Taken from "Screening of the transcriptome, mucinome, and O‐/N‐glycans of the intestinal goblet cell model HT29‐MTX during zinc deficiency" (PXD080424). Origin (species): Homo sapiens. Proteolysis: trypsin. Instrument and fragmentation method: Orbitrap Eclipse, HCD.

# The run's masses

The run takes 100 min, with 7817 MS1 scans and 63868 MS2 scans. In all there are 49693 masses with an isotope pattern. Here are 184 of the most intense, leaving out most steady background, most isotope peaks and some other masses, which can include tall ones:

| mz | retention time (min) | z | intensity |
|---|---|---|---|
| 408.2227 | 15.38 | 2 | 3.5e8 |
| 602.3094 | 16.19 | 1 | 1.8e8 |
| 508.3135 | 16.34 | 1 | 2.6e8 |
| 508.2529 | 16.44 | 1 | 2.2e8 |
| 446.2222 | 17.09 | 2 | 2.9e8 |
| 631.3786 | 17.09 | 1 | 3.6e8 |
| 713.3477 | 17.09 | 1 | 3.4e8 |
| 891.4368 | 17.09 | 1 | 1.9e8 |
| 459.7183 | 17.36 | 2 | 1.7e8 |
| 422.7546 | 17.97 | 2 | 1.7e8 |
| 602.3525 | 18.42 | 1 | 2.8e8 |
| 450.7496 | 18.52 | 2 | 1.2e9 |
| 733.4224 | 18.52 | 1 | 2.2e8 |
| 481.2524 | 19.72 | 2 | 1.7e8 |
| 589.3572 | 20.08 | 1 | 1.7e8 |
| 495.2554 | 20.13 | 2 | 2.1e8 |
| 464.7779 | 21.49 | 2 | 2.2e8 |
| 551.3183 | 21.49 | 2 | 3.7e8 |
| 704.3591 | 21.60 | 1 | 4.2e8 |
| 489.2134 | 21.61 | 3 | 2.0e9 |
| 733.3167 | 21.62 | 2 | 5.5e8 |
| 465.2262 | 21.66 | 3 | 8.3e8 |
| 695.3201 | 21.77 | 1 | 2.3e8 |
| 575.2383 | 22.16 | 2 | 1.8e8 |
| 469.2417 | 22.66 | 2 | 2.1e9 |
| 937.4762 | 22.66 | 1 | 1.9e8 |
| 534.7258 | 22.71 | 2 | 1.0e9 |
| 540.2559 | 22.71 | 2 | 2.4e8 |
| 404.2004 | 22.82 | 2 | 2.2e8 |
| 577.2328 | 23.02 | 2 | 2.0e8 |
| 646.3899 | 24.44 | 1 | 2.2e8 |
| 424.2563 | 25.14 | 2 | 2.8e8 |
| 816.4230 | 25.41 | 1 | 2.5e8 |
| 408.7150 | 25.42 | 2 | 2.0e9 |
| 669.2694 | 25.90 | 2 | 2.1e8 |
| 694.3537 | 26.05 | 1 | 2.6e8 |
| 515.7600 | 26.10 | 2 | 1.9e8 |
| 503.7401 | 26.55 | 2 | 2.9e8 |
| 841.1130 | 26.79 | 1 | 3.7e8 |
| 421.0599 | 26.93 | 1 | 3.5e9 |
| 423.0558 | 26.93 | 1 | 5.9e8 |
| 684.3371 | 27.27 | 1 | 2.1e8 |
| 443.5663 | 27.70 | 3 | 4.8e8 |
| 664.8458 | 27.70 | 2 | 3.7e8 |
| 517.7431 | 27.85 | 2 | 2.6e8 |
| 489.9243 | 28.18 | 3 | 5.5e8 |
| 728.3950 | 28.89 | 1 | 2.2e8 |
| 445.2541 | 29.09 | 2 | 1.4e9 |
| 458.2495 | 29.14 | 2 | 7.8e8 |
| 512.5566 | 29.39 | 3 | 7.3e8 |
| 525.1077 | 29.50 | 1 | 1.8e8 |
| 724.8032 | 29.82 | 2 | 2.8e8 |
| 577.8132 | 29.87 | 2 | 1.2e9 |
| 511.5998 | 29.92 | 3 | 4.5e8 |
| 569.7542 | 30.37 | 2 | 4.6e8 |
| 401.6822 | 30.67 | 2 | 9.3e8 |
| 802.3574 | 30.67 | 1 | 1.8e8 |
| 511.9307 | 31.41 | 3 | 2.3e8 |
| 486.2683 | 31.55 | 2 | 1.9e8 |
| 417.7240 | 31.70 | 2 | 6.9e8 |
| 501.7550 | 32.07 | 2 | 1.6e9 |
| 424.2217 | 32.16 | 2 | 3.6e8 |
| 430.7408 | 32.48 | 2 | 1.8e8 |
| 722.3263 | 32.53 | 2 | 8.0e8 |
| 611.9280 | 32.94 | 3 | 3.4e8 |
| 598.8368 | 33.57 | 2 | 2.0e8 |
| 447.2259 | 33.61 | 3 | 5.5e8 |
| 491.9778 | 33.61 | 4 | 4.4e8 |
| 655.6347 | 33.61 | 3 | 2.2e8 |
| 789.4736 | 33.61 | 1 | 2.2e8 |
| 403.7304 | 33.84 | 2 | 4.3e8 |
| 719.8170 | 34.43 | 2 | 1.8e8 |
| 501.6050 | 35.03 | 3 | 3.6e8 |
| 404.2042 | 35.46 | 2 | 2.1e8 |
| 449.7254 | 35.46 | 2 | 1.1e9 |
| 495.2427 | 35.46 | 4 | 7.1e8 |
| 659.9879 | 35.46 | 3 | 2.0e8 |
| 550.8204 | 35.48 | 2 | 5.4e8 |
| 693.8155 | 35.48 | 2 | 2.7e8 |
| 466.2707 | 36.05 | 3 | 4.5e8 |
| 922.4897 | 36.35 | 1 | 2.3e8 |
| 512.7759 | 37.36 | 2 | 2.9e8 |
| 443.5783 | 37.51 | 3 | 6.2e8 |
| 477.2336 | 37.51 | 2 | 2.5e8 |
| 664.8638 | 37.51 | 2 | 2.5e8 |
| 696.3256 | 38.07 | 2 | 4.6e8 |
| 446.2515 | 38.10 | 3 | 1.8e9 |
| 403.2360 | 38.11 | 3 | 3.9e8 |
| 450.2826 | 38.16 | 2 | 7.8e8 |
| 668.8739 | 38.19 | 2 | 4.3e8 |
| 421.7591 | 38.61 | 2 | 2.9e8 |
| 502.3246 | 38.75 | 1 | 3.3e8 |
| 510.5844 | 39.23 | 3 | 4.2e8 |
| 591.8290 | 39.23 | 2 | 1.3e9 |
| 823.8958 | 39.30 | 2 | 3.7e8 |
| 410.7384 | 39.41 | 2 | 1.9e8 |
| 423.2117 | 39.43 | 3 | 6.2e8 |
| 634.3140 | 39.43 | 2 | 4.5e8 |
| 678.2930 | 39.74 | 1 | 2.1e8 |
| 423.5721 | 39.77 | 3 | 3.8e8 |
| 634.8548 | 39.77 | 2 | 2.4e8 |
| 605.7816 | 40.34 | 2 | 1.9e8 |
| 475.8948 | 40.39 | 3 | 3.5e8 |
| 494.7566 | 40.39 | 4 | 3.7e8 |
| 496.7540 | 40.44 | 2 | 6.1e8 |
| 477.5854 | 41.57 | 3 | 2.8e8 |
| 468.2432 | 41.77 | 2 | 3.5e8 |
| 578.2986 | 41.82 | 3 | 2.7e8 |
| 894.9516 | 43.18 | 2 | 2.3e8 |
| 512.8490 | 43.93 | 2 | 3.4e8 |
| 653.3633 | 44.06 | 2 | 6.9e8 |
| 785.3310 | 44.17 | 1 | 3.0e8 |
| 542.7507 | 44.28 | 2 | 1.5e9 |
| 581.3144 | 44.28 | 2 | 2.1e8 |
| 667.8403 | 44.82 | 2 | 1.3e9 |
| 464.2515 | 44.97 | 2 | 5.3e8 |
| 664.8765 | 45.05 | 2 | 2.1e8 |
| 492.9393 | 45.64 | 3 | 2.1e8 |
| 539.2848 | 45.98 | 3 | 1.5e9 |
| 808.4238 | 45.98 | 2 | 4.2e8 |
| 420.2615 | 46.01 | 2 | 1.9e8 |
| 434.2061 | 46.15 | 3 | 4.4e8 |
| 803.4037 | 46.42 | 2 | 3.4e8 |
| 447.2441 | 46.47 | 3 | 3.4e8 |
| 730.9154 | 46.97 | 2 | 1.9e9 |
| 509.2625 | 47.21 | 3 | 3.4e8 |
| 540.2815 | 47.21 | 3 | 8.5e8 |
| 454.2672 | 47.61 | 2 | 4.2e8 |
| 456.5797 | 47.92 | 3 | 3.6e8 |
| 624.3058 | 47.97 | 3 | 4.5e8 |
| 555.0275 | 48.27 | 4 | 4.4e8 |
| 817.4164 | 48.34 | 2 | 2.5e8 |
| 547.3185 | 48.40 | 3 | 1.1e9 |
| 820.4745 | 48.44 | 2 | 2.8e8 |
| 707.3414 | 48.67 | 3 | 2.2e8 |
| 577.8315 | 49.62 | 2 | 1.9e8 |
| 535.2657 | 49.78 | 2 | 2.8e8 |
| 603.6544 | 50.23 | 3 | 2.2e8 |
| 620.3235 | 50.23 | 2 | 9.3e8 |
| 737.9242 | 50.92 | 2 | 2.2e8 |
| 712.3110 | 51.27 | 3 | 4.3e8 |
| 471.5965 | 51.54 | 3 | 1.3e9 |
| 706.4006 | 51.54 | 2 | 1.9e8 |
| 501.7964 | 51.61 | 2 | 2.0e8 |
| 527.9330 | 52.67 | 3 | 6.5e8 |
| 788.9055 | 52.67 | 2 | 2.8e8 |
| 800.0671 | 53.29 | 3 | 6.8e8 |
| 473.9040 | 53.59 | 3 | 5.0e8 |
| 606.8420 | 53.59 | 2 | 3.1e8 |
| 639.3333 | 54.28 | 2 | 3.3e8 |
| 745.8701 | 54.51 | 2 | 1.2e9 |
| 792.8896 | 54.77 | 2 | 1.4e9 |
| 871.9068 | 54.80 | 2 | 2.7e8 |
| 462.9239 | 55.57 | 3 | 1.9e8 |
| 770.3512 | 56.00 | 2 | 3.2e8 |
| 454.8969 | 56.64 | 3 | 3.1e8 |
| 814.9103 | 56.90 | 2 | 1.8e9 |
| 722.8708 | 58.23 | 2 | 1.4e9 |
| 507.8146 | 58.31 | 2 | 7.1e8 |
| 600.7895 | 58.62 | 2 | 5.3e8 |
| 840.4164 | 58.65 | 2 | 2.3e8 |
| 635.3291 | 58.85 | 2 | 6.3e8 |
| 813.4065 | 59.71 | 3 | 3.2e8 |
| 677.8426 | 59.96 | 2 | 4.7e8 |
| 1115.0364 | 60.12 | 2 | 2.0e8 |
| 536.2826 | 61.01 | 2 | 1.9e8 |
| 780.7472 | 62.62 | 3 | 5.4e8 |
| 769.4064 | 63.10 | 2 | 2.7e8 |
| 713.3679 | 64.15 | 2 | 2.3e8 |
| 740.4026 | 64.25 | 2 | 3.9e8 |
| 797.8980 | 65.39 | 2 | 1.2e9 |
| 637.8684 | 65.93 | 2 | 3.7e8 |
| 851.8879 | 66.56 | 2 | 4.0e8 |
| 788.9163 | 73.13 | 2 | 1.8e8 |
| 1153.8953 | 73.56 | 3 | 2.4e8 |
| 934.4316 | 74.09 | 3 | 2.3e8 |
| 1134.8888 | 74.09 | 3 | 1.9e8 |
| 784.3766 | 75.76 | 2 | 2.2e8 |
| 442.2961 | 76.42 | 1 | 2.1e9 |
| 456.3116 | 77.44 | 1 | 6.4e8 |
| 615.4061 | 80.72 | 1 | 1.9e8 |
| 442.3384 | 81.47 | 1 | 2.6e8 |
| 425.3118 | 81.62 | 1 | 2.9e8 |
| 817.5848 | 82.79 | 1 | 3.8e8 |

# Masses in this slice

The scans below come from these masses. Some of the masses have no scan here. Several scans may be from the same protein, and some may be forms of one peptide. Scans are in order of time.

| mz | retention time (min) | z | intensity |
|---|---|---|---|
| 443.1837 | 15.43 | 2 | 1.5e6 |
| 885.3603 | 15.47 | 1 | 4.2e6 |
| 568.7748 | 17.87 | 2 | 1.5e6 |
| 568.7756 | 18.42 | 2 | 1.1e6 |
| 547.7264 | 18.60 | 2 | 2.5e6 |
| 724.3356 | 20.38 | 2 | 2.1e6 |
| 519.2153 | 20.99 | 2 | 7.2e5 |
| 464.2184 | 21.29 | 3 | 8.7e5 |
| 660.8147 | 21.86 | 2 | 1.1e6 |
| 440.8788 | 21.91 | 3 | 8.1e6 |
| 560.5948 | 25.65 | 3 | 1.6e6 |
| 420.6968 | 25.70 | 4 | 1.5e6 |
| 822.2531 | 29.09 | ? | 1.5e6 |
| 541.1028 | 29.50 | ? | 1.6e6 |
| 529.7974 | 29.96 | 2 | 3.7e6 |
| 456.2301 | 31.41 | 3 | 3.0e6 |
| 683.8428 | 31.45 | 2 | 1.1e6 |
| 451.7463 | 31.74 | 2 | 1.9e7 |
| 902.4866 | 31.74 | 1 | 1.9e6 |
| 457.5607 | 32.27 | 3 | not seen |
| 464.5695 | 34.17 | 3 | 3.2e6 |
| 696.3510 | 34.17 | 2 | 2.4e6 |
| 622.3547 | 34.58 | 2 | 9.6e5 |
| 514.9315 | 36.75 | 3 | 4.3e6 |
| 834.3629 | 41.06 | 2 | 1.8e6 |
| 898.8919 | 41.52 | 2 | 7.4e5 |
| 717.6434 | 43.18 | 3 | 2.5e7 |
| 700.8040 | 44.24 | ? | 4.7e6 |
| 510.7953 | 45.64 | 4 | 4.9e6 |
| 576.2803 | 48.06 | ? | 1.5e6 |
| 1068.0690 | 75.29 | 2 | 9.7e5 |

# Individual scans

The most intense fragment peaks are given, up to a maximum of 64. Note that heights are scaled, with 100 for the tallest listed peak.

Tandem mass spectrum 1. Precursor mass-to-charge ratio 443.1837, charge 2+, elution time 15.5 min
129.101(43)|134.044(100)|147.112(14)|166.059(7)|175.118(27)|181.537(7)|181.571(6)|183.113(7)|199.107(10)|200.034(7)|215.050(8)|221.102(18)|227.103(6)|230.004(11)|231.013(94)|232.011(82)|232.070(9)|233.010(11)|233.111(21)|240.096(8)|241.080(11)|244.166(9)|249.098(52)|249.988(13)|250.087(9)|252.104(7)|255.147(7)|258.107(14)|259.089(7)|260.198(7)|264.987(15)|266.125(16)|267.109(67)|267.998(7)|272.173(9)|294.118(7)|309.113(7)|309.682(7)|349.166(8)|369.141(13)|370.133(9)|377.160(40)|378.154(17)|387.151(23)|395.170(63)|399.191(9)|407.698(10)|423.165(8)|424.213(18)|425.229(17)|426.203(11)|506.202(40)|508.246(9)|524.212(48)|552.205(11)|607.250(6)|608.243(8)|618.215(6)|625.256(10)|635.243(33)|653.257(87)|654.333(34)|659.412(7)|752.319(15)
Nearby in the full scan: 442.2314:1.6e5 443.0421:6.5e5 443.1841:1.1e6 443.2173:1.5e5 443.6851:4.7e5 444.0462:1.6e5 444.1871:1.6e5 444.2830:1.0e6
Identified fragments:
* 134.044 = y1
* 233.111 = y2
* 267.109 = b2
* 395.170 = b3
* 524.212 = b4
* 653.257 = b5
* 752.319 = b6
* 249.098 = b2-H2O
* 377.160 = b3-H2O
* 506.202 = b4-H2O
* 635.243 = b5-H2O
* 625.256 = a5
* 240.096 = internal-QE-H2O
* 258.107 = internal-QE
* 266.125 = internal-HQ
* 369.141 = internal-QEE-H2O
* 387.151 = internal-QEE
Best candidate: EHQEEVD (0.95)
From: Keratin, type I cytoskeletal 20 (KRT20, P35900) (or a close relative)

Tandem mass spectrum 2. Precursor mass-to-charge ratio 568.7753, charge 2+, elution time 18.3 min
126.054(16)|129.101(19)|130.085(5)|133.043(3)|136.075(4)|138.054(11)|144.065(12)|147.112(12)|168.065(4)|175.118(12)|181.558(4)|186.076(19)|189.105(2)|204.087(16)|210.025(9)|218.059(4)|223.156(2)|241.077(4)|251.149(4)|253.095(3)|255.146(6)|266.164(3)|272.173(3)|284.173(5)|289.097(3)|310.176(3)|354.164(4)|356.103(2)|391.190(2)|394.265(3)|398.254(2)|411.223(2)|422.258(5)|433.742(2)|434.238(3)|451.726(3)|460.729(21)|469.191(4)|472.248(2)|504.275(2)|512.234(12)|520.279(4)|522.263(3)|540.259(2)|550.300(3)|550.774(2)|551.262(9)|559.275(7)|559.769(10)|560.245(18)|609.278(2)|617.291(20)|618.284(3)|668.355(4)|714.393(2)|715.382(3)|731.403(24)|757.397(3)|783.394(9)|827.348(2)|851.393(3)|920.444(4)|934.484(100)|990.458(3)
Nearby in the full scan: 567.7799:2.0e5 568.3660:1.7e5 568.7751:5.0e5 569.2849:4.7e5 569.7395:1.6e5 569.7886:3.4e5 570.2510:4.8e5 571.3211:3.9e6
Identified fragments:
* 147.112 = y1
* 310.176 = y2
* 411.223 = y3
* 540.259 = y4
* 668.355 = y5
* 783.394 = y6
* 920.444 = y7
* 460.729 = y7²⁺
* 512.234 = y8²⁺
* 354.164 = b3
* 469.191 = b4
* 129.101 = y1-H2O
* 130.085 = y1-NH3
* 522.263 = y4-H2O
* 451.726 = y7-H2O²⁺
* 189.105 = a2
* 559.769 = parent-H2O²⁺
* 356.103 = internal-CHD
* 136.075 = Imm-Y
Best candidate: LCHDKETYK (0.99)
From: Integral membrane protein 2B (ITM2B, Q9Y287)

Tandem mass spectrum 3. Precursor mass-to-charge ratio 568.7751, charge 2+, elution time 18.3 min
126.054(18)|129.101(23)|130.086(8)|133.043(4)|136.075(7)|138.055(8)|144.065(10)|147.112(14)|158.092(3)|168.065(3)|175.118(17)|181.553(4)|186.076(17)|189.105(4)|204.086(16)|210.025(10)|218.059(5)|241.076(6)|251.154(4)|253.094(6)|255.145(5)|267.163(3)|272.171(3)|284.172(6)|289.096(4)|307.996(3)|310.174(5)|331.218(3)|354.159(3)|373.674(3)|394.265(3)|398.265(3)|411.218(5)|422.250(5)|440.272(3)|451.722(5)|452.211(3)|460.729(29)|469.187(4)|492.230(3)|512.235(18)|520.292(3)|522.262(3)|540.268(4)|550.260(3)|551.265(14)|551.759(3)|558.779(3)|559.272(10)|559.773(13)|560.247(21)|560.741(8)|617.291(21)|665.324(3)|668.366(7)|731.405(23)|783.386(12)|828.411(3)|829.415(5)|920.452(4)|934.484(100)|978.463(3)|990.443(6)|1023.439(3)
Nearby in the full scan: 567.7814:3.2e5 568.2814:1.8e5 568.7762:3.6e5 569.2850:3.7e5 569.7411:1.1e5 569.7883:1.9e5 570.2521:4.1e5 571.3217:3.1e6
Same precursor as scan 2 and at about the same time. Recurring here: scan 2's y2, y3, y4, y5, y6, y7, y7²⁺ and y8²⁺.
Identified fragments:
* 147.112 = y1
* 310.174 = y2
* 411.218 = y3
* 540.268 = y4
* 668.366 = y5
* 783.386 = y6
* 920.452 = y7
* 460.729 = y7²⁺
* 1023.439 = y8
* 512.235 = y8²⁺
* 354.159 = b3
* 469.187 = b4
* 990.443 = b8
* 129.101 = y1-H2O
* 130.086 = y1-NH3
* 522.262 = y4-H2O
* 451.722 = y7-H2O²⁺
* 452.211 = y7-NH3²⁺
* 189.105 = a2
* 559.773 = parent-H2O²⁺
* 136.075 = Imm-Y
Best candidate: LCHDKETYK (0.99)
From: Integral membrane protein 2B (ITM2B, Q9Y287)

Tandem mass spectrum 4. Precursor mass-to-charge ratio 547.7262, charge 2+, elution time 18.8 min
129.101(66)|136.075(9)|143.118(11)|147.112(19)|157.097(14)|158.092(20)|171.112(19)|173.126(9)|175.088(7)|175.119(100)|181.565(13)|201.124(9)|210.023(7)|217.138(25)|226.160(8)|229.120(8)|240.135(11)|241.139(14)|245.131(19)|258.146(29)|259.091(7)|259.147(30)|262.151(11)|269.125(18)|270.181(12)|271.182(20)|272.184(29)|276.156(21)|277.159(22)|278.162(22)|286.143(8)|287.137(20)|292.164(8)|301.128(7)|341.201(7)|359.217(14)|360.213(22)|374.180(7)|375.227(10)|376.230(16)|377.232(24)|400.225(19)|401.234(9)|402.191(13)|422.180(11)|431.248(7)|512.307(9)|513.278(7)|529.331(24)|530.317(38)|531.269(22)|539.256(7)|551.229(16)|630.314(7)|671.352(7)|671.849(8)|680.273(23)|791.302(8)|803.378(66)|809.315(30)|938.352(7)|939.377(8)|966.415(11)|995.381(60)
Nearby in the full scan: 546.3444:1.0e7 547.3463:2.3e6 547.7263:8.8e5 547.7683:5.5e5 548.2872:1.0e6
Identified fragments:
* 175.119 = y1
* 262.151 = y2
* 422.180 = y3
* 551.229 = y4
* 680.273 = y5
* 809.315 = y6
* 938.352 = y7
* 995.381 = y8
* 157.097 = b2
* 286.143 = b3
* 158.092 = y1-NH3
* 791.302 = y6-H2O
* 129.101 = a2
* 258.146 = a3
Best candidate: VGEEEEC[Carbamidomethyl]SR (0.99)
From: Myosin-14 (MYH14, Q7Z406)

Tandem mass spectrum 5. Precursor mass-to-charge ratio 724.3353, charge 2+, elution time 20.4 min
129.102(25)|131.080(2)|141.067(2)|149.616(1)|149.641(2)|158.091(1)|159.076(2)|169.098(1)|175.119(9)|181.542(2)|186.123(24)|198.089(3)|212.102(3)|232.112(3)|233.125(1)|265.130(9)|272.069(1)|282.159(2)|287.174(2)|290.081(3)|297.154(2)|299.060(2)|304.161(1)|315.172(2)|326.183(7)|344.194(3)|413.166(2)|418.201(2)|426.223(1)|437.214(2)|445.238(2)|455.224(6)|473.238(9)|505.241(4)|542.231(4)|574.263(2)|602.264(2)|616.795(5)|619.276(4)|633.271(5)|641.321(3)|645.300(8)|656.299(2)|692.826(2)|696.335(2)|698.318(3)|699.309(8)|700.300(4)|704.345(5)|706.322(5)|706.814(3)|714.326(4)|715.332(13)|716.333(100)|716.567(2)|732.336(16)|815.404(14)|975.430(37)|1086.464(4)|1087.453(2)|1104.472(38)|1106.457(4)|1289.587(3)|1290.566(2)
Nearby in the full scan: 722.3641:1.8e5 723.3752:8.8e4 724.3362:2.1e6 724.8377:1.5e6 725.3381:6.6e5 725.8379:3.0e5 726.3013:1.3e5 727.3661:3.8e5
Identified fragments:
* 175.119 = y1
* 304.161 = y2
* 418.201 = y3
* 505.241 = y4
* 619.276 = y5
* 716.333 = y6
* 815.404 = y7
* 975.430 = y8
* 1104.472 = y9
* 616.795 = y10²⁺
* 1289.587 = y11
* 645.300 = y11²⁺
* 159.076 = b2
* 344.194 = b4
* 473.238 = b5
* 633.271 = b6
* 732.336 = b7
* 158.091 = y1-NH3
* 602.264 = y5-NH3
* 698.318 = y6-H2O
* 699.309 = y6-NH3
* 1086.464 = y9-H2O
* 1087.453 = y9-NH3
* 141.067 = b2-H2O
* 198.089 = b3-H2O
* 326.183 = b4-H2O
* 455.224 = b5-H2O
* 714.326 = b7-H2O
* 131.080 = a2
* 445.238 = a5
* 704.345 = a7
* 715.332 = parent-H2O²⁺
* 186.123 = internal-GK
* 212.102 = internal-PN
* 272.069 = internal-EC[Carbamidomethyl]-H2O
* 287.174 = internal-TGK
* 290.081 = internal-EC[Carbamidomethyl]
Best candidate: GTGKEC[Carbamidomethyl]VPNSNER (0.99)
From: Serotransferrin (TF, Q29443, Bos taurus), a common contaminant

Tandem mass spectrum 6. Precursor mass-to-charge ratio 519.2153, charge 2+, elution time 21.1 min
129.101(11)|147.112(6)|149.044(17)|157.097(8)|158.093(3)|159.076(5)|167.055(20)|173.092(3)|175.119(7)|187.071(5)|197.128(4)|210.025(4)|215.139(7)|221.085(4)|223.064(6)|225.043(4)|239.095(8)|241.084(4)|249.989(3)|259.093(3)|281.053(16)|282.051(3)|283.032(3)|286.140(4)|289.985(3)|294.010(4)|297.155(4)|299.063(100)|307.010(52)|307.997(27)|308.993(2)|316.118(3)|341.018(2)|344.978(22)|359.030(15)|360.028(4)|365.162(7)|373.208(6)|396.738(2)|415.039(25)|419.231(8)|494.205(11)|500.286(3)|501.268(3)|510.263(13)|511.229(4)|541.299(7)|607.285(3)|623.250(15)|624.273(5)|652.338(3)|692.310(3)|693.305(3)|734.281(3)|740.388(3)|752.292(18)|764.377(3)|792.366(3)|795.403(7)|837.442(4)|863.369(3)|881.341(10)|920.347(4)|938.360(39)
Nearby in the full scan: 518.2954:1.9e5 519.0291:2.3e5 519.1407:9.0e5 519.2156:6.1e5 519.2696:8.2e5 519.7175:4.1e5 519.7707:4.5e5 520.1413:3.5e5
Compared with scan 4, the neutral mass is about 57.02 Da lighter. Shared peaks include that scan's b2, b3 and y1. Shifted by that mass: that scan's y3 to 365.162, y4 to 494.205, y5 to 623.250, y6 to 752.292, y7 to 881.341.
Identified fragments:
* 175.119 = y1
* 365.162 = y3
* 494.205 = y4
* 623.250 = y5
* 752.292 = y6
* 881.341 = y7
* 938.360 = y8
* 157.097 = b2
* 286.140 = b3
* 158.093 = y1-NH3
* 239.095 = y4-NH3²⁺
* 734.281 = y6-H2O
* 920.347 = y8-H2O
* 129.101 = a2
* 316.118 = internal-GEE
Best candidate: VGEEEECSR (0.99)
From: Myosin-14 (MYH14, Q7Z406)

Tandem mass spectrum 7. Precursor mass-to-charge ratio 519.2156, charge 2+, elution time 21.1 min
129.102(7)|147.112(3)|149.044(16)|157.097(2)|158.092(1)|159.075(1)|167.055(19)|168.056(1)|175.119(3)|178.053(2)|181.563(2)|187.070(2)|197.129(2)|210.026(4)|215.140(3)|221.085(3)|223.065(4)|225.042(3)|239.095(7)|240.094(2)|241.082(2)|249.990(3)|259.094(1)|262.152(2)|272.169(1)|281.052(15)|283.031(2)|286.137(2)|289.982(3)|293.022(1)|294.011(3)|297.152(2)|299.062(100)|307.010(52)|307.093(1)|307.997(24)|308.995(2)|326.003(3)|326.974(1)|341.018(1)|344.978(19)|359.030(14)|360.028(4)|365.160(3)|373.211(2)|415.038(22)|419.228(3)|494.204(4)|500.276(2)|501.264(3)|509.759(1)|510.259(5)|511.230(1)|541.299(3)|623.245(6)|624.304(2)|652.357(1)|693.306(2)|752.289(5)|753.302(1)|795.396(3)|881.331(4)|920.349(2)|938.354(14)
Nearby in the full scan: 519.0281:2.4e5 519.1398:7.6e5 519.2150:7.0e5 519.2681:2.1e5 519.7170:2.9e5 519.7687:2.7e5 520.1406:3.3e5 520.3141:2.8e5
Same precursor as scan 6 and at about the same time. Shared peaks include that scan's b3, y1, y3, y4, y5, y6, y7 and y8.
Identified fragments:
* 175.119 = y1
* 262.152 = y2
* 365.160 = y3
* 494.204 = y4
* 623.245 = y5
* 752.289 = y6
* 881.331 = y7
* 938.354 = y8
* 157.097 = b2
* 286.137 = b3
* 158.092 = y1-NH3
* 239.095 = y4-NH3²⁺
* 920.349 = y8-H2O
* 129.102 = a2
Best candidate: VGEEEECSR (0.90)
From: Myosin-14 (MYH14, Q7Z406)

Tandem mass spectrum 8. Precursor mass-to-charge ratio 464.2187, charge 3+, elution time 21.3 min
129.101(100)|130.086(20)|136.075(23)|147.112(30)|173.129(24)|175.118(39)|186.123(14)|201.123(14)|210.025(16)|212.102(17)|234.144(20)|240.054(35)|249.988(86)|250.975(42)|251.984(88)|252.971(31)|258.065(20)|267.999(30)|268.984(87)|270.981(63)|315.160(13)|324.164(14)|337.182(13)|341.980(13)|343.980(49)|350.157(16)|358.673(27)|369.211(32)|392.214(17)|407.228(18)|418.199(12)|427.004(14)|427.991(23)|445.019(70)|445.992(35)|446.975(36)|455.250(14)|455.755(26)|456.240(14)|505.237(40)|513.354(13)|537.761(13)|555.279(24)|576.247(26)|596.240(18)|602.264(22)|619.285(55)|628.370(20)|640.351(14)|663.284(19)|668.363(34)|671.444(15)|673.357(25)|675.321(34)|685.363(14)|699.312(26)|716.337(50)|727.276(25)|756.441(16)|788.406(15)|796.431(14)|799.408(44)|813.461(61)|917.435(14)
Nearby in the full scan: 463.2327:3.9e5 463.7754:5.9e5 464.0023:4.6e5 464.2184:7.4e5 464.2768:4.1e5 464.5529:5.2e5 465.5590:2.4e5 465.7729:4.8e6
Relative to scan 5, this peptide measures about 57.02 Da lighter. Recurring here: that scan's y1, y3, y4, y5 and y6. Moved by the same mass: that scan's b6 to 576.247 (b5 here), b7 to 675.321 (b6 here).
Identified fragments:
* 175.118 = y1
* 418.199 = y3
* 505.237 = y4
* 619.285 = y5
* 716.337 = y6
* 358.673 = y6²⁺
* 576.247 = b5
* 675.321 = b6
* 602.264 = y5-NH3
* 699.312 = y6-NH3
* 350.157 = y6-NH3²⁺
Best candidate: TGKEC[Carbamidomethyl]VPNSNER (0.99)
From: Serotransferrin (TF, Q29443, Bos taurus), a common contaminant

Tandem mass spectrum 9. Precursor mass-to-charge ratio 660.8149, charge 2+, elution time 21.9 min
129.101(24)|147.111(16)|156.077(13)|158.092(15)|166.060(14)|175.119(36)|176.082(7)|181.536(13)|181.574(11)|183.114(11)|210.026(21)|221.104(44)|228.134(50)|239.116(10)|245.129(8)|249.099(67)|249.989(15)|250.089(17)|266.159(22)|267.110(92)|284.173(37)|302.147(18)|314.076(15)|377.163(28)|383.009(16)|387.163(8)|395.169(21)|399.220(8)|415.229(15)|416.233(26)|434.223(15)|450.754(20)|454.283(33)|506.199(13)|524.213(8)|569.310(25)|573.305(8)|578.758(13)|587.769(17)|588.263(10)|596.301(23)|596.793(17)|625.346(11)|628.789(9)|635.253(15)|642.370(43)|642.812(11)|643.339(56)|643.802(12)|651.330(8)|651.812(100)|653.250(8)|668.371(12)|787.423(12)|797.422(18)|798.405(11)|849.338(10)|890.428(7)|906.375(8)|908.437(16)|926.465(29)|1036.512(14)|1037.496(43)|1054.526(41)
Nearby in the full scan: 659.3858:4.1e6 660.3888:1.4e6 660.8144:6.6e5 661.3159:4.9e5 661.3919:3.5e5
Relative to scan 1, this peptide measures about 435.26 Da heavier. Shared peaks include scan 1's b2, b3, b4 and b5. Shifted by that mass: scan 1's y1 to 569.310 (y5 here), y2 to 668.371 (y6 here).
Identified fragments:
* 147.111 = y1
* 284.173 = y2
* 454.283 = y4
* 569.310 = y5
* 668.371 = y6
* 797.422 = y7
* 399.220 = y7²⁺
* 926.465 = y8
* 1054.526 = y9
* 596.301 = y10²⁺
* 267.110 = b2
* 395.169 = b3
* 524.213 = b4
* 653.250 = b5
* 587.769 = b10²⁺
* 129.101 = y1-H2O
* 908.437 = y8-H2O
* 1036.512 = y9-H2O
* 1037.496 = y9-NH3
* 249.099 = b2-H2O
* 377.163 = b3-H2O
* 506.199 = b4-H2O
* 635.253 = b5-H2O
* 849.338 = b7-H2O
* 906.375 = b8-H2O
* 578.758 = b10-H2O²⁺
* 239.116 = a2
* 651.812 = parent-H2O²⁺
Best candidate: EHQEEVDGLHK (0.99)
From: Keratin, type I cytoskeletal 20 (KRT20, P35900) (or a close relative)

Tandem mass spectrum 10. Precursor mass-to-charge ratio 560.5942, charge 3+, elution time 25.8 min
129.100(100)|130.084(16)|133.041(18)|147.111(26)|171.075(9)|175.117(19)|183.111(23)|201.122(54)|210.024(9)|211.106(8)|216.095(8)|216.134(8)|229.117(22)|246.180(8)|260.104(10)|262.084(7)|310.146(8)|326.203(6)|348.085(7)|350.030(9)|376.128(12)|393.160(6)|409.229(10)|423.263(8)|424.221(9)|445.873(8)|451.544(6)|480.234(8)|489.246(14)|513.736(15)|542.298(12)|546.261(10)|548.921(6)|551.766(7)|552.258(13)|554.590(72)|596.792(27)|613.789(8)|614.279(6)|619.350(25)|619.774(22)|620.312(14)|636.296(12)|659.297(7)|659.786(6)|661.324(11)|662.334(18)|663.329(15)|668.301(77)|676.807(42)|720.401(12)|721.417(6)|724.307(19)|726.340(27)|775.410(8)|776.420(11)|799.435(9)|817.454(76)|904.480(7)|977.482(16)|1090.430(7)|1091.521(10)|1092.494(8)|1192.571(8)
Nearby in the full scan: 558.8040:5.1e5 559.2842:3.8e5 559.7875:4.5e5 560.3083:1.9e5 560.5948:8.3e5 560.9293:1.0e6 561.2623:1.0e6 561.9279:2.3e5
Identified fragments:
* 147.111 = y1
* 246.180 = y2
* 480.234 = y4
* 724.307 = y6
* 513.736 = y9²⁺
* 619.774 = y11²⁺
* 668.301 = y12²⁺
* 445.873 = y12³⁺
* 130.084 = y1-NH3
* 659.297 = y12-H2O²⁺
* 659.786 = y12-NH3²⁺
* 424.221 = b4-H2O
* 636.296 = b6-H2O
* 554.590 = parent-H2O³⁺
* 348.085 = internal-DEC
Best candidate: ESKPPDSSKDECMVK (0.99)
From: Serotransferrin (TF, Q29443, Bos taurus), a common contaminant

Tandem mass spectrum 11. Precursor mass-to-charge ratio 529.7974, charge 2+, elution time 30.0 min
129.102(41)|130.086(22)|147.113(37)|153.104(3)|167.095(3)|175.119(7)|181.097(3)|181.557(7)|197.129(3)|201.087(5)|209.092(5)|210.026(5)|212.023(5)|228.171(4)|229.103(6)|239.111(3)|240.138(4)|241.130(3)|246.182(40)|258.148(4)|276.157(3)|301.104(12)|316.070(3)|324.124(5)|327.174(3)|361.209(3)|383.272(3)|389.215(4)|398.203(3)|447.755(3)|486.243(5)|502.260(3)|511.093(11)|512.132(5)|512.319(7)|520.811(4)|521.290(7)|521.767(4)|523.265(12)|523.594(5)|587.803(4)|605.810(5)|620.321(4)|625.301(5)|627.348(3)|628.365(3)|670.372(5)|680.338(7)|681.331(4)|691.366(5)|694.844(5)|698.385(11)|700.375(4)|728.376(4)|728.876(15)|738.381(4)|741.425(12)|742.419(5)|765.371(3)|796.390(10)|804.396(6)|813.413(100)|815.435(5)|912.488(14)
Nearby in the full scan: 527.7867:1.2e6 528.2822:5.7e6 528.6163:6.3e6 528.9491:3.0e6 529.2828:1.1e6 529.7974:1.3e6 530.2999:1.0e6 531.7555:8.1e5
Identified fragments:
* 147.113 = y1
* 246.182 = y2
* 361.209 = y3
* 383.272 = b3
* 512.319 = b4
* 698.385 = b6
* 813.413 = b7
* 912.488 = b8
* 129.102 = y1-H2O
* 130.086 = y1-NH3
* 228.171 = y2-H2O
* 796.390 = b7-NH3
* 398.203 = b7-H2O²⁺
* 521.290 = parent-NH3²⁺
Best candidate: RLLEGEDVK (0.99)
From: Keratin, type I cytoskeletal 20 (KRT20, P35900) (or a close relative)

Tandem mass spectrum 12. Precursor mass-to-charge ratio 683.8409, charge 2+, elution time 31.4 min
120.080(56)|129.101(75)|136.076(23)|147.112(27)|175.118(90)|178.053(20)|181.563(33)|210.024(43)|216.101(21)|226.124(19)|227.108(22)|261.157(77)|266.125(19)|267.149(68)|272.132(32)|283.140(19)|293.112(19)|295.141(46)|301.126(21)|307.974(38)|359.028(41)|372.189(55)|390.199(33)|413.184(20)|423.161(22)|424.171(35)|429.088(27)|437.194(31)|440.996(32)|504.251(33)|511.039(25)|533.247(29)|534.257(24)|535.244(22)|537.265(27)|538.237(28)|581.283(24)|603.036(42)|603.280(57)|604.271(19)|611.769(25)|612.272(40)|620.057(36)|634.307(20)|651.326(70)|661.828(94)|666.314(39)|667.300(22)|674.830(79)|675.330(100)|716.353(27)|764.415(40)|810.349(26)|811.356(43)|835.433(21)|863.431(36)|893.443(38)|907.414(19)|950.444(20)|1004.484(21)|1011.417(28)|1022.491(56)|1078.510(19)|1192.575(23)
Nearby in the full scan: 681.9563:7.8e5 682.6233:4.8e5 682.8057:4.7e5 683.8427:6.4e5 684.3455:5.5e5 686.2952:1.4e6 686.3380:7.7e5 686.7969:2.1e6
Identified fragments:
* 175.118 = y1
* 504.251 = y4
* 651.326 = y5
* 764.415 = y6
* 893.443 = y7
* 1022.491 = y8
* 603.280 = b5
* 716.353 = b6
* 863.431 = b7
* 950.444 = b8
* 1078.510 = b9
* 1192.575 = b10
* 272.132 = y2-NH3
* 634.307 = y5-NH3
* 1004.484 = y8-H2O
* 581.283 = y9-NH3²⁺
* 835.433 = a7
* 674.830 = parent-H2O²⁺
* 675.330 = parent-NH3²⁺
* 372.189 = internal-EIF-H2O
* 390.199 = internal-EIF
* 120.080 = Imm-F
Best candidate: TSREEIFSQNR (0.99)
From: Myosin-14 (MYH14, Q7Z406)

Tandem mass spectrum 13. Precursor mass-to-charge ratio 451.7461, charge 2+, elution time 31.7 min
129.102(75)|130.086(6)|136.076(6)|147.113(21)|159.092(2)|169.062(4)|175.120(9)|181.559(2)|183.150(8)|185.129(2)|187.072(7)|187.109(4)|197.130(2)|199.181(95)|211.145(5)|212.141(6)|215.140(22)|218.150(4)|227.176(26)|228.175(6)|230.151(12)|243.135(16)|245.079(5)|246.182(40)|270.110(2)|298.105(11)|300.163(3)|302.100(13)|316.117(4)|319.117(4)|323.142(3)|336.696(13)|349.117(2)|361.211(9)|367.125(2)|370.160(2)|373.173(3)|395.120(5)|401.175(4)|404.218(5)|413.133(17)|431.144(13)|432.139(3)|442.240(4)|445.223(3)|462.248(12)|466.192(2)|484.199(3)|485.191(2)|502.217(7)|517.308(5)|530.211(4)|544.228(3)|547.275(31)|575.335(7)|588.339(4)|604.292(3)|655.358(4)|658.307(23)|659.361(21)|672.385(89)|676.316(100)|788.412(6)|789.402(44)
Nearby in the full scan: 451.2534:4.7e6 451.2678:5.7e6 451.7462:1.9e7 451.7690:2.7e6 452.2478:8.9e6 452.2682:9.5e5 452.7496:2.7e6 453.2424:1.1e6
Against scan 11, this peptide measures about 156.10 Da lighter. Shared peaks include that scan's y1, y2 and y3. Moved by the same mass: that scan's b3 to 227.176 (b2 here).
Identified fragments:
* 147.113 = y1
* 246.182 = y2
* 361.211 = y3
* 547.275 = y5
* 676.316 = y6
* 789.402 = y7
* 227.176 = b2
* 129.102 = y1-H2O
* 130.086 = y1-NH3
* 658.307 = y6-H2O
* 199.181 = a2
* 169.062 = internal-EG-H2O
* 187.072 = internal-EG
* 215.140 = internal-LE-CO
* 243.135 = internal-LE
* 245.079 = internal-ED
* 298.105 = internal-EGE-H2O
* 302.100 = internal-GED
* 316.117 = internal-EGE
* 431.144 = internal-EGED
Best candidate: LLEGEDVK (0.99)
From: Keratin, type I cytoskeletal 20 (KRT20, P35900) (or a close relative)

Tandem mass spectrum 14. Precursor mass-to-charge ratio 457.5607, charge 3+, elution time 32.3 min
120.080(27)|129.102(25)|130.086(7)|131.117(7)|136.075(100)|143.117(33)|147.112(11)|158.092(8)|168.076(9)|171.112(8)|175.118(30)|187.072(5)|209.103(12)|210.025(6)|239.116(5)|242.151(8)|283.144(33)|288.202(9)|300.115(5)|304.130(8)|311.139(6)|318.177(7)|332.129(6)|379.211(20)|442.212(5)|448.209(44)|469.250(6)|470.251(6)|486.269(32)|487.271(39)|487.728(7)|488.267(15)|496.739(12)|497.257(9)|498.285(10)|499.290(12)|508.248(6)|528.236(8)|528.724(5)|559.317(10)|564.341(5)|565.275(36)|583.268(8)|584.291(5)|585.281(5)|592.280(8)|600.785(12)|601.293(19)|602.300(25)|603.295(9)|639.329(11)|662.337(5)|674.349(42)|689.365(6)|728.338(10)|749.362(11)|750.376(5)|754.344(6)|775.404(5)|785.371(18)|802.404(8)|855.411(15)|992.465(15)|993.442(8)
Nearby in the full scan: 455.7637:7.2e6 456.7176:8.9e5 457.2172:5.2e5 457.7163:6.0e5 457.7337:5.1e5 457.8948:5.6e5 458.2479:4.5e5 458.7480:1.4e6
Identified fragments:
* 175.118 = y1
* 288.202 = y2
* 639.329 = y5
* 754.344 = y6
* 855.411 = y7
* 992.465 = y8
* 496.739 = y8²⁺
* 565.275 = y9²⁺
* 600.785 = y10²⁺
* 171.112 = b2
* 242.151 = b3
* 379.211 = b4
* 158.092 = y1-NH3
* 487.728 = y8-H2O²⁺
* 592.280 = y10-NH3²⁺
* 143.117 = a2
* 120.080 = Imm-F
Best candidate: AVAHHTDCTFIR (0.99)
From: 26S proteasome regulatory subunit 8 (PSMC5, P62195)

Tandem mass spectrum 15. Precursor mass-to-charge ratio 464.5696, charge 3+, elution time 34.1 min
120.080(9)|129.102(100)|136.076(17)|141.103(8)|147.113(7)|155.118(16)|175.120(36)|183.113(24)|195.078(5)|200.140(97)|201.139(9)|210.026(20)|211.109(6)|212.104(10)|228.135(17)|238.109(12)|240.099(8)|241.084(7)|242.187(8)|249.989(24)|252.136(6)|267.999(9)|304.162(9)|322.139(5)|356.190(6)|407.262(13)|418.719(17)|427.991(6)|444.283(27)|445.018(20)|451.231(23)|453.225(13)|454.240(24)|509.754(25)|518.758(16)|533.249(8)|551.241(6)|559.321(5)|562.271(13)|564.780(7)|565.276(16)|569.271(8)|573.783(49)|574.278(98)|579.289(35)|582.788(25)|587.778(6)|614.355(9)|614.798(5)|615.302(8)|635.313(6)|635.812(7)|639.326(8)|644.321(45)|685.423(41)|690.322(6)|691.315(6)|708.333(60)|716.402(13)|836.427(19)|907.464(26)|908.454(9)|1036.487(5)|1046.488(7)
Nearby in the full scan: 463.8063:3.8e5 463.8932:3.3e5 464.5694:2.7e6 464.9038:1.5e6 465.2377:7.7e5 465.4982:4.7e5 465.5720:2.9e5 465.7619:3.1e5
Identified fragments:
* 175.120 = y1
* 304.162 = y2
* 451.231 = y3
* 579.289 = y4
* 708.333 = y5
* 836.427 = y6
* 418.719 = y6²⁺
* 907.464 = y7
* 454.240 = y7²⁺
* 518.758 = y8²⁺
* 582.788 = y9²⁺
* 639.326 = y10²⁺
* 228.135 = b2
* 356.190 = b3
* 690.322 = y5-H2O
* 691.315 = y5-NH3
* 509.754 = y8-H2O²⁺
* 573.783 = y9-H2O²⁺
* 574.278 = y9-NH3²⁺
* 211.109 = b2-NH3
* 200.140 = a2
* 120.080 = Imm-F
Best candidate: NLQEAKEQFER (0.99)
From: Keratin, type I cytoskeletal 20 (KRT20, P35900) (or a close relative)

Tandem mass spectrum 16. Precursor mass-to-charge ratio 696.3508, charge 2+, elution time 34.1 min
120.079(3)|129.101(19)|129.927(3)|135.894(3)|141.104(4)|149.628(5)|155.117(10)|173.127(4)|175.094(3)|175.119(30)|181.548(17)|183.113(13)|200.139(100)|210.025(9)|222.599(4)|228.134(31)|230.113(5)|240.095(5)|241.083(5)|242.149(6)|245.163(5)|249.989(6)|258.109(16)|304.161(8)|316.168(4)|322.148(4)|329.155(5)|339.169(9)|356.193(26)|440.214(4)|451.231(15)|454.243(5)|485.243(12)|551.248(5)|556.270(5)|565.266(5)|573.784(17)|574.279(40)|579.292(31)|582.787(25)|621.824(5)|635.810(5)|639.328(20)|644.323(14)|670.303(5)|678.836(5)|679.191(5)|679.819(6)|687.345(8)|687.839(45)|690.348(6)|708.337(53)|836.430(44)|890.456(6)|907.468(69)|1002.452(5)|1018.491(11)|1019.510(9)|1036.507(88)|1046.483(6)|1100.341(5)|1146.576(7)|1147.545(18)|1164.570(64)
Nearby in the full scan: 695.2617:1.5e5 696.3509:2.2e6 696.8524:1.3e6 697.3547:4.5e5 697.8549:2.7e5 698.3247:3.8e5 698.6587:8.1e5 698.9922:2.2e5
The same neutral mass as scan 15, at another charge and at about the same time. The peaks in common include that scan's y3, y4, y5, y6, y7, y7²⁺, y9²⁺ and y10²⁺.
Identified fragments:
* 175.119 = y1
* 304.161 = y2
* 451.231 = y3
* 579.292 = y4
* 708.337 = y5
* 836.430 = y6
* 907.468 = y7
* 454.243 = y7²⁺
* 1036.507 = y8
* 1164.570 = y9
* 582.787 = y9²⁺
* 639.328 = y10²⁺
* 228.134 = b2
* 356.193 = b3
* 485.243 = b4
* 556.270 = b5
* 1018.491 = y8-H2O
* 1146.576 = y9-H2O
* 1147.545 = y9-NH3
* 573.784 = y9-H2O²⁺
* 574.279 = y9-NH3²⁺
* 339.169 = b3-NH3
* 200.139 = a2
* 687.345 = parent-H2O²⁺
* 687.839 = parent-NH3²⁺
* 230.113 = internal-QE-CO
* 242.149 = internal-LQ
* 258.109 = internal-QE
* 120.079 = Imm-F
Best candidate: NLQEAKEQFER (0.99)
From: Keratin, type I cytoskeletal 20 (KRT20, P35900) (or a close relative)

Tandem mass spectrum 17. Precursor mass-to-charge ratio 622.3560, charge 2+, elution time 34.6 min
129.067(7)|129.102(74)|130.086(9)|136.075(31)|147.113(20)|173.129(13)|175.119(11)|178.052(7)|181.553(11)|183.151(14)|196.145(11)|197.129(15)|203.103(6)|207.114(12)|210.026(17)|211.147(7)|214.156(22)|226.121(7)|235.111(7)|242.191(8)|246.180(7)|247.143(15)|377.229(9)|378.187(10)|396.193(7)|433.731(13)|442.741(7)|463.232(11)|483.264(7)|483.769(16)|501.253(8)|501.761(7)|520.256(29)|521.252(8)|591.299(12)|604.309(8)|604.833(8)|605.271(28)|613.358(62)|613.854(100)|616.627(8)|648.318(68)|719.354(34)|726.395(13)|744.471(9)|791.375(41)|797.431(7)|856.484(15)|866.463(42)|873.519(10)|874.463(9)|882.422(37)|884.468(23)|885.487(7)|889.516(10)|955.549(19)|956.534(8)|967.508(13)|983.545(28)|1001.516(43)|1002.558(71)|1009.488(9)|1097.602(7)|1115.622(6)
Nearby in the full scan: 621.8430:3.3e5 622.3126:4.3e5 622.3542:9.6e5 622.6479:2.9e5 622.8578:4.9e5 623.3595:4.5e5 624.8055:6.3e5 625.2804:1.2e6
Identified fragments:
* 147.113 = y1
* 744.471 = y6
* 873.519 = y7
* 1002.558 = y8
* 1115.622 = y9
* 1097.602 = b9
* 129.102 = y1-H2O
* 130.086 = y1-NH3
* 856.484 = y7-NH3
* 214.156 = a2
* 613.358 = parent-H2O²⁺
Best candidate: QIEELRSQIK (0.99)
From: Keratin, type I cytoskeletal 20 (KRT20, P35900) (or a close relative)

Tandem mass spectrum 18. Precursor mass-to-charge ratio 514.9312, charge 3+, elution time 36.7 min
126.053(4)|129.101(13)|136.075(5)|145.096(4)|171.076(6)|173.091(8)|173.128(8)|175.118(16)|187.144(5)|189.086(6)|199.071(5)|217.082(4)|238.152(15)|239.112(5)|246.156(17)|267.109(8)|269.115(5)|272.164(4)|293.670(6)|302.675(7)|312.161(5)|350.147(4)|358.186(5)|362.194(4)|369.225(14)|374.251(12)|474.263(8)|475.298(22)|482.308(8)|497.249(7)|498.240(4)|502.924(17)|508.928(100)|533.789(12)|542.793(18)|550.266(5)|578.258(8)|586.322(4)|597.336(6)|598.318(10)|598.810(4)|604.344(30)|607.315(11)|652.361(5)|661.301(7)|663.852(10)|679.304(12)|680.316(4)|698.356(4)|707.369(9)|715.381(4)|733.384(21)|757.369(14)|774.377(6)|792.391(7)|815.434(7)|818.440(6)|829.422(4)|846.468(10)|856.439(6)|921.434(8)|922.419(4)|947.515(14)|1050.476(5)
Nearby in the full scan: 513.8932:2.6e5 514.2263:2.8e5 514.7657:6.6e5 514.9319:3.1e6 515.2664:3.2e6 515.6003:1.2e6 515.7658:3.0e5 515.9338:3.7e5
Identified fragments:
* 175.118 = y1
* 246.156 = y2
* 374.251 = y3
* 475.298 = y4
* 238.152 = y4²⁺
* 604.344 = y5
* 302.675 = y5²⁺
* 733.384 = y6
* 846.468 = y7
* 947.515 = y8
* 474.263 = y8²⁺
* 542.793 = y9²⁺
* 607.315 = y10²⁺
* 663.852 = y11²⁺
* 707.369 = y12²⁺
* 217.082 = b2
* 586.322 = y5-H2O
* 293.670 = y5-H2O²⁺
* 715.381 = y6-H2O
* 358.186 = y6-H2O²⁺
* 533.789 = y9-H2O²⁺
* 598.318 = y10-H2O²⁺
* 698.356 = y12-H2O²⁺
* 199.071 = b2-H2O
* 312.161 = b3-H2O
* 578.258 = b5-H2O
* 679.304 = b6-H2O
* 792.391 = b7-H2O
* 921.434 = b8-H2O
* 1050.476 = b9-H2O
* 189.086 = a2
* 508.928 = parent-H2O³⁺
* 239.112 = internal-HT
* 267.109 = internal-EH
Best candidate: ESLEHTLEETKAR (0.99)
From: Keratin, type I cytoskeletal 20 (KRT20, P35900) (or a close relative)
Probably mixed in: TAVC[Carbamidomethyl]DIPPR, 2+, precursor 514.76. Ions: b2 173.091, y3 369.225, y4 482.308, y5 597.336, y6 757.369, y7 856.439

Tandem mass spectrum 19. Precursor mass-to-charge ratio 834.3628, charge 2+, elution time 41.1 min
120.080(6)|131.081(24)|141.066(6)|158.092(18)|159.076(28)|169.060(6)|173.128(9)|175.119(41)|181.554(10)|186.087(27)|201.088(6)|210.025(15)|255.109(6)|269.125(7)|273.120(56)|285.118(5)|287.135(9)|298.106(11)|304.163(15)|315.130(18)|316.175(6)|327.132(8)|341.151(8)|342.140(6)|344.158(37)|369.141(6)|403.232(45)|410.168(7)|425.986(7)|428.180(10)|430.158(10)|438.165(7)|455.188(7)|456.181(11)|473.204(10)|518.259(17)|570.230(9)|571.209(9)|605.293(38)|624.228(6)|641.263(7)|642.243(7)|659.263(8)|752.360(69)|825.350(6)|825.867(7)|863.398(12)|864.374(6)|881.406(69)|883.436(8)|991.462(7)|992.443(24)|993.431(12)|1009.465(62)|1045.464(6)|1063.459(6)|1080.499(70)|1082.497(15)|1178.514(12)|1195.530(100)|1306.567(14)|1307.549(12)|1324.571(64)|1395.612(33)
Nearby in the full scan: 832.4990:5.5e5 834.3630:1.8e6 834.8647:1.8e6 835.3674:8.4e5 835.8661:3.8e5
Identified fragments:
* 175.119 = y1
* 304.163 = y2
* 403.232 = y3
* 518.259 = y4
* 605.293 = y5
* 752.360 = y6
* 881.406 = y7
* 1009.465 = y8
* 1080.499 = y9
* 1195.530 = y10
* 1324.571 = y11
* 1395.612 = y12
* 159.076 = b2
* 273.120 = b3
* 344.158 = b4
* 473.204 = b5
* 659.263 = b7
* 158.092 = y1-NH3
* 287.135 = y2-NH3
* 863.398 = y7-H2O
* 864.374 = y7-NH3
* 991.462 = y8-H2O
* 992.443 = y8-NH3
* 1063.459 = y9-NH3
* 1178.514 = y10-NH3
* 1306.567 = y11-H2O
* 1307.549 = y11-NH3
* 141.066 = b2-H2O
* 255.109 = b3-H2O
* 327.132 = b4-NH3
* 455.188 = b5-H2O
* 456.181 = b5-NH3
* 571.209 = b6-NH3
* 641.263 = b7-H2O
* 642.243 = b7-NH3
* 131.081 = a2
* 825.350 = parent-H2O²⁺
* 186.087 = internal-AN
* 201.088 = internal-AE
* 315.130 = internal-NAE
* 430.158 = internal-NAED
* 120.080 = Imm-F
Best candidate: SANAEDAQEFSDVER (0.99)
From: Protein S100-A14 (S100A14, Q9HCY8)

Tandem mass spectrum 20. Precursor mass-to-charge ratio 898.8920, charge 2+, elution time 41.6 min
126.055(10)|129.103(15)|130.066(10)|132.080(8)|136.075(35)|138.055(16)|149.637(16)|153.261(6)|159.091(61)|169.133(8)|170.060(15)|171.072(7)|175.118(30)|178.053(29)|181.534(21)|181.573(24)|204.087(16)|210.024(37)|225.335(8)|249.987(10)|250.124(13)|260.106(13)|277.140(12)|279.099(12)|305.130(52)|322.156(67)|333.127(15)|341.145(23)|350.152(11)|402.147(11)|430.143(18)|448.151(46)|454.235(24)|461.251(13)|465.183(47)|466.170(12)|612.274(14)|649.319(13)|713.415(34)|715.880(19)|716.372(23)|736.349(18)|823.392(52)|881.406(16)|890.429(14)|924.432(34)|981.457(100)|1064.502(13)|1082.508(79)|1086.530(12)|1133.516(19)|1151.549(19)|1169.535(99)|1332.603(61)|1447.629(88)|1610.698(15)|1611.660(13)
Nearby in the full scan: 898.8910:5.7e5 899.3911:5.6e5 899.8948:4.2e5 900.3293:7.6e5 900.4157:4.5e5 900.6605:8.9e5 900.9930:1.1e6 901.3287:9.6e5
Identified fragments:
* 175.118 = y1
* 461.251 = y4
* 649.319 = y6
* 736.349 = y7
* 823.392 = y8
* 924.432 = y9
* 981.457 = y10
* 1082.508 = y11
* 1169.535 = y12
* 1332.603 = y13
* 1447.629 = y14
* 1610.698 = y15
* 350.152 = b2
* 465.183 = b3
* 1064.502 = y11-H2O
* 1151.549 = y12-H2O
* 322.156 = a2
* 279.099 = internal-YD
* 136.075 = Imm-Y
* 159.091 = Imm-W
Best candidate: WYDYSTGTSSTSTGQR (0.99)
From: Probable maltase-glucoamylase 2 (MGAM2, Q2M2H8)

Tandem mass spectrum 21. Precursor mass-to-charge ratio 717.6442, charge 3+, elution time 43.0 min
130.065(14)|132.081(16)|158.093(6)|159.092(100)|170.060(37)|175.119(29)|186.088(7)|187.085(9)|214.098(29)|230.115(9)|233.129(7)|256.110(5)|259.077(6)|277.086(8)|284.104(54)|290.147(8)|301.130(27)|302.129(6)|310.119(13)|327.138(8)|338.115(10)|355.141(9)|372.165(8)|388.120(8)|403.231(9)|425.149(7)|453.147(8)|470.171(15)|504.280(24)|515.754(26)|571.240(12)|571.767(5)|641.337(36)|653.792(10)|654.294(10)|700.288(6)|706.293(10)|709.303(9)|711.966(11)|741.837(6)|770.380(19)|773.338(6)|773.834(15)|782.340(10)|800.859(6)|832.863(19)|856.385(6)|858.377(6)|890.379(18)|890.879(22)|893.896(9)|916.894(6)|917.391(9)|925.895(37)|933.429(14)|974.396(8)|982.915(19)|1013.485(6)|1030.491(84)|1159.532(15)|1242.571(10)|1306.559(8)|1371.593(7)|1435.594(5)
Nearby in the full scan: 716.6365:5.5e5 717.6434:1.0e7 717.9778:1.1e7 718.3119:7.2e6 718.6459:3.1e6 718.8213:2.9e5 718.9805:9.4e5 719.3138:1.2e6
Identified fragments:
* 175.119 = y1
* 403.231 = y3
* 1306.559 = y11
* 186.088 = b2
* 700.288 = b13²⁺
* 571.240 = b5-H2O
* 158.093 = a2
* 711.966 = parent-NH3³⁺
Best candidate: GQC[Carbamidomethyl]RSANAED[Dehydrated]AQEFSDVER (0.10) or GQC[Carbamidomethyl]RSANAE[Dehydrated]DAQEFSDVER (0.10) or GQC[Carbamidomethyl]RSANAEDAQE[Dehydrated]FSDVER (0.10) or GQC[Carbamidomethyl]RS[Dehydrated]ANAEDAQEFSDVER (0.05)
From: Protein S100-A14 (S100A14, Q9HCY8), if the peptide is right

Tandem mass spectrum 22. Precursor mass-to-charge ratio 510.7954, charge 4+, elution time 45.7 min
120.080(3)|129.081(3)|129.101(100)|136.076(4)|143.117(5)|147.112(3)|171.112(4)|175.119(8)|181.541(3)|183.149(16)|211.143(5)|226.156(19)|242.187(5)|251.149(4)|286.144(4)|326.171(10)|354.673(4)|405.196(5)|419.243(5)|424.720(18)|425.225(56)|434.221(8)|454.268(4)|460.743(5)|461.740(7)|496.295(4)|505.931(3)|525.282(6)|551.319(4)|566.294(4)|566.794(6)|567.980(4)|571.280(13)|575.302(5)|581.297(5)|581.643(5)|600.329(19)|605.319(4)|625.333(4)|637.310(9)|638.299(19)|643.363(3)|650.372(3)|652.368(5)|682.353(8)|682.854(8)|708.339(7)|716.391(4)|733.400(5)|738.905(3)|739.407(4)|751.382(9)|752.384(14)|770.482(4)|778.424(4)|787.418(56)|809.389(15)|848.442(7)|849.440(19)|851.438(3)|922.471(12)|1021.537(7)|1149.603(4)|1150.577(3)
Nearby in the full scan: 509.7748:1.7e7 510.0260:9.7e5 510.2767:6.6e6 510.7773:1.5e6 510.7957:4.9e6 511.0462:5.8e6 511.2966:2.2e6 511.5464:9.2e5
Identified fragments:
* 175.119 = y1
* 434.221 = y3
* 571.280 = y4
* 286.144 = y4²⁺
* 708.339 = y5
* 354.673 = y5²⁺
* 809.389 = y6
* 405.196 = y6²⁺
* 922.471 = y7
* 461.740 = y7²⁺
* 1021.537 = y8
* 1149.603 = y9
* 575.302 = y9²⁺
* 682.353 = y11²⁺
* 738.905 = y12²⁺
* 787.418 = y13²⁺
* 525.282 = y13³⁺
* 567.980 = y14³⁺
* 600.329 = y15³⁺
* 242.187 = b2
* 566.294 = y9-H2O²⁺
* 566.794 = y9-NH3²⁺
* 778.424 = y13-H2O²⁺
* 326.171 = internal-PID
* 454.268 = internal-KPID
* 551.319 = internal-PKPID
* 652.368 = internal-PIDVQV
* 682.854 = y11²⁺ M+1
* 739.407 = y12²⁺ M+1
Best candidate: LKPKPIDVQVITHHMQR (0.99)
From: Actin-related protein 3 (ACTR3, P61158)

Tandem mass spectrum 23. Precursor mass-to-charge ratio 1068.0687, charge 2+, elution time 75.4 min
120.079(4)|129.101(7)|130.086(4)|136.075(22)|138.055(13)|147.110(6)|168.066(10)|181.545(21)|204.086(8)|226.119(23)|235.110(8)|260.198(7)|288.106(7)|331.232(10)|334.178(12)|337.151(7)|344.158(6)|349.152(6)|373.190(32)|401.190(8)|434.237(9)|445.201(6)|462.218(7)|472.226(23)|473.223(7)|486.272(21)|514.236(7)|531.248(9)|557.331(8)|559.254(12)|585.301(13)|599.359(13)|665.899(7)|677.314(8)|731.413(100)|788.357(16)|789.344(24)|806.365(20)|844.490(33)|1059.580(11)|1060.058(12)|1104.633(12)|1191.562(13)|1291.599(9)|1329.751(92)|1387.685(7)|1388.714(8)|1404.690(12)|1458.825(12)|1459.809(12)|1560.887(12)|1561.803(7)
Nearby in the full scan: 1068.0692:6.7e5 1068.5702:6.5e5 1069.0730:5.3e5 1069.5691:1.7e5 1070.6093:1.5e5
Identified fragments:
* 147.110 = y1
* 260.198 = y2
* 331.232 = y3
* 731.413 = y7
* 844.490 = y8
* 1104.633 = y10
* 1329.751 = y12
* 1458.825 = y13
* 334.178 = b3
* 677.314 = b7
* 806.365 = b8
* 1291.599 = b12
* 1404.690 = b13
* 129.101 = y1-H2O
* 130.086 = y1-NH3
* 559.254 = b6-NH3
* 788.357 = b8-H2O
* 789.344 = b8-NH3
* 1387.685 = b13-NH3
* 226.119 = internal-PQ
* 585.301 = internal-PSCIAI
* 120.079 = Imm-F
* 136.075 = Imm-Y
Best candidate: LGYAGNTEPQFIIPSCIAIK (0.90)
From: Actin-related protein 3 (ACTR3, P61158)

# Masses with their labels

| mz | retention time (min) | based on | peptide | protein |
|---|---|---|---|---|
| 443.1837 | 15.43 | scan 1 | EHQEEVD | KRT20 (or a close relative) |
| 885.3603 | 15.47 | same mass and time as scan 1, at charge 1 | EHQEEVD | KRT20 (or a close relative) |
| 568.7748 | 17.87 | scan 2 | LCHDKETYK | ITM2B |
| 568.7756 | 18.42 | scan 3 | LCHDKETYK | ITM2B |
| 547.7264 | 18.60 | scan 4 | VGEEEEC[Carbamidomethyl]SR | MYH14 |
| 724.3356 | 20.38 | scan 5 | GTGKEC[Carbamidomethyl]VPNSNER | TF of Bos taurus, a contaminant |
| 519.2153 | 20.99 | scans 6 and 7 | VGEEEECSR | MYH14 |
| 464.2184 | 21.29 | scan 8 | TGKEC[Carbamidomethyl]VPNSNER | TF of Bos taurus, a contaminant |
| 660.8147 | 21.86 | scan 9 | EHQEEVDGLHK | KRT20 (or a close relative) |
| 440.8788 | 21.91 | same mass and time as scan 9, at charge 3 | EHQEEVDGLHK | KRT20 (or a close relative) |
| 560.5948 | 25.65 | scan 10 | ESKPPDSSKDECMVK | TF of Bos taurus, a contaminant |
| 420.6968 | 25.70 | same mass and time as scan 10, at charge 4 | ESKPPDSSKDECMVK | TF of Bos taurus, a contaminant |
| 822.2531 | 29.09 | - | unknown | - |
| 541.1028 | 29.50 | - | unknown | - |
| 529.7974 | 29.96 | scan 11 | RLLEGEDVK | KRT20 (or a close relative) |
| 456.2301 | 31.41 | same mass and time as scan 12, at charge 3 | TSREEIFSQNR | MYH14 |
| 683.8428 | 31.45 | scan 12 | TSREEIFSQNR | MYH14 |
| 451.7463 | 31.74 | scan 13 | LLEGEDVK | KRT20 (or a close relative) |
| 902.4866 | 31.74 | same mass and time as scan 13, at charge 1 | LLEGEDVK | KRT20 (or a close relative) |
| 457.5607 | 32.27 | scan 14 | AVAHHTDCTFIR | PSMC5 |
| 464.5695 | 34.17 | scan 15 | NLQEAKEQFER | KRT20 (or a close relative) |
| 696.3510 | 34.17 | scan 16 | NLQEAKEQFER | KRT20 (or a close relative) |
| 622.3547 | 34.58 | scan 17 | QIEELRSQIK | KRT20 (or a close relative) |
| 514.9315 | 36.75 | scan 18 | ESLEHTLEETKAR | KRT20 (or a close relative) |
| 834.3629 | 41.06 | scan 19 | SANAEDAQEFSDVER | S100A14 |
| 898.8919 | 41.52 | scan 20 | WYDYSTGTSSTSTGQR | MGAM2 |
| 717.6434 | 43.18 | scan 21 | GQC[Carbamidomethyl]RSANAED[Dehydrated]AQEFSDVER (only a guess) | S100A14, if the peptide is right |
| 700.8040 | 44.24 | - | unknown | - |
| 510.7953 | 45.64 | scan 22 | LKPKPIDVQVITHHMQR | ACTR3 |
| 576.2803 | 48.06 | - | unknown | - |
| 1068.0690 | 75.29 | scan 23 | LGYAGNTEPQFIIPSCIAIK | ACTR3 |

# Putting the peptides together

- Scans 1, 9, 11, 13, 15, 16, 17 and 18: 7 peptides of Keratin, type I cytoskeletal 20 (KRT20, P35900). These scans cover residues 123-132, 207-217, 253-263, 308-320 and 372-380 of its 424 residues.
- Scans 4, 6, 7 and 12: 2 peptides of Myosin-14 (MYH14, Q7Z406). These scans cover residues 948-956 and 1683-1693 of its 1995 residues.
- Scans 5, 8 and 10: 3 peptides of Serotransferrin (TF, Q29443, Bos taurus), a common contaminant. These scans cover residues 351-365 and 527-539 of its 704 residues.
- Scans 22 and 23: 2 peptides of Actin-related protein 3 (ACTR3, P61158). These scans cover residues 19-38 and 358-374 of its 418 residues.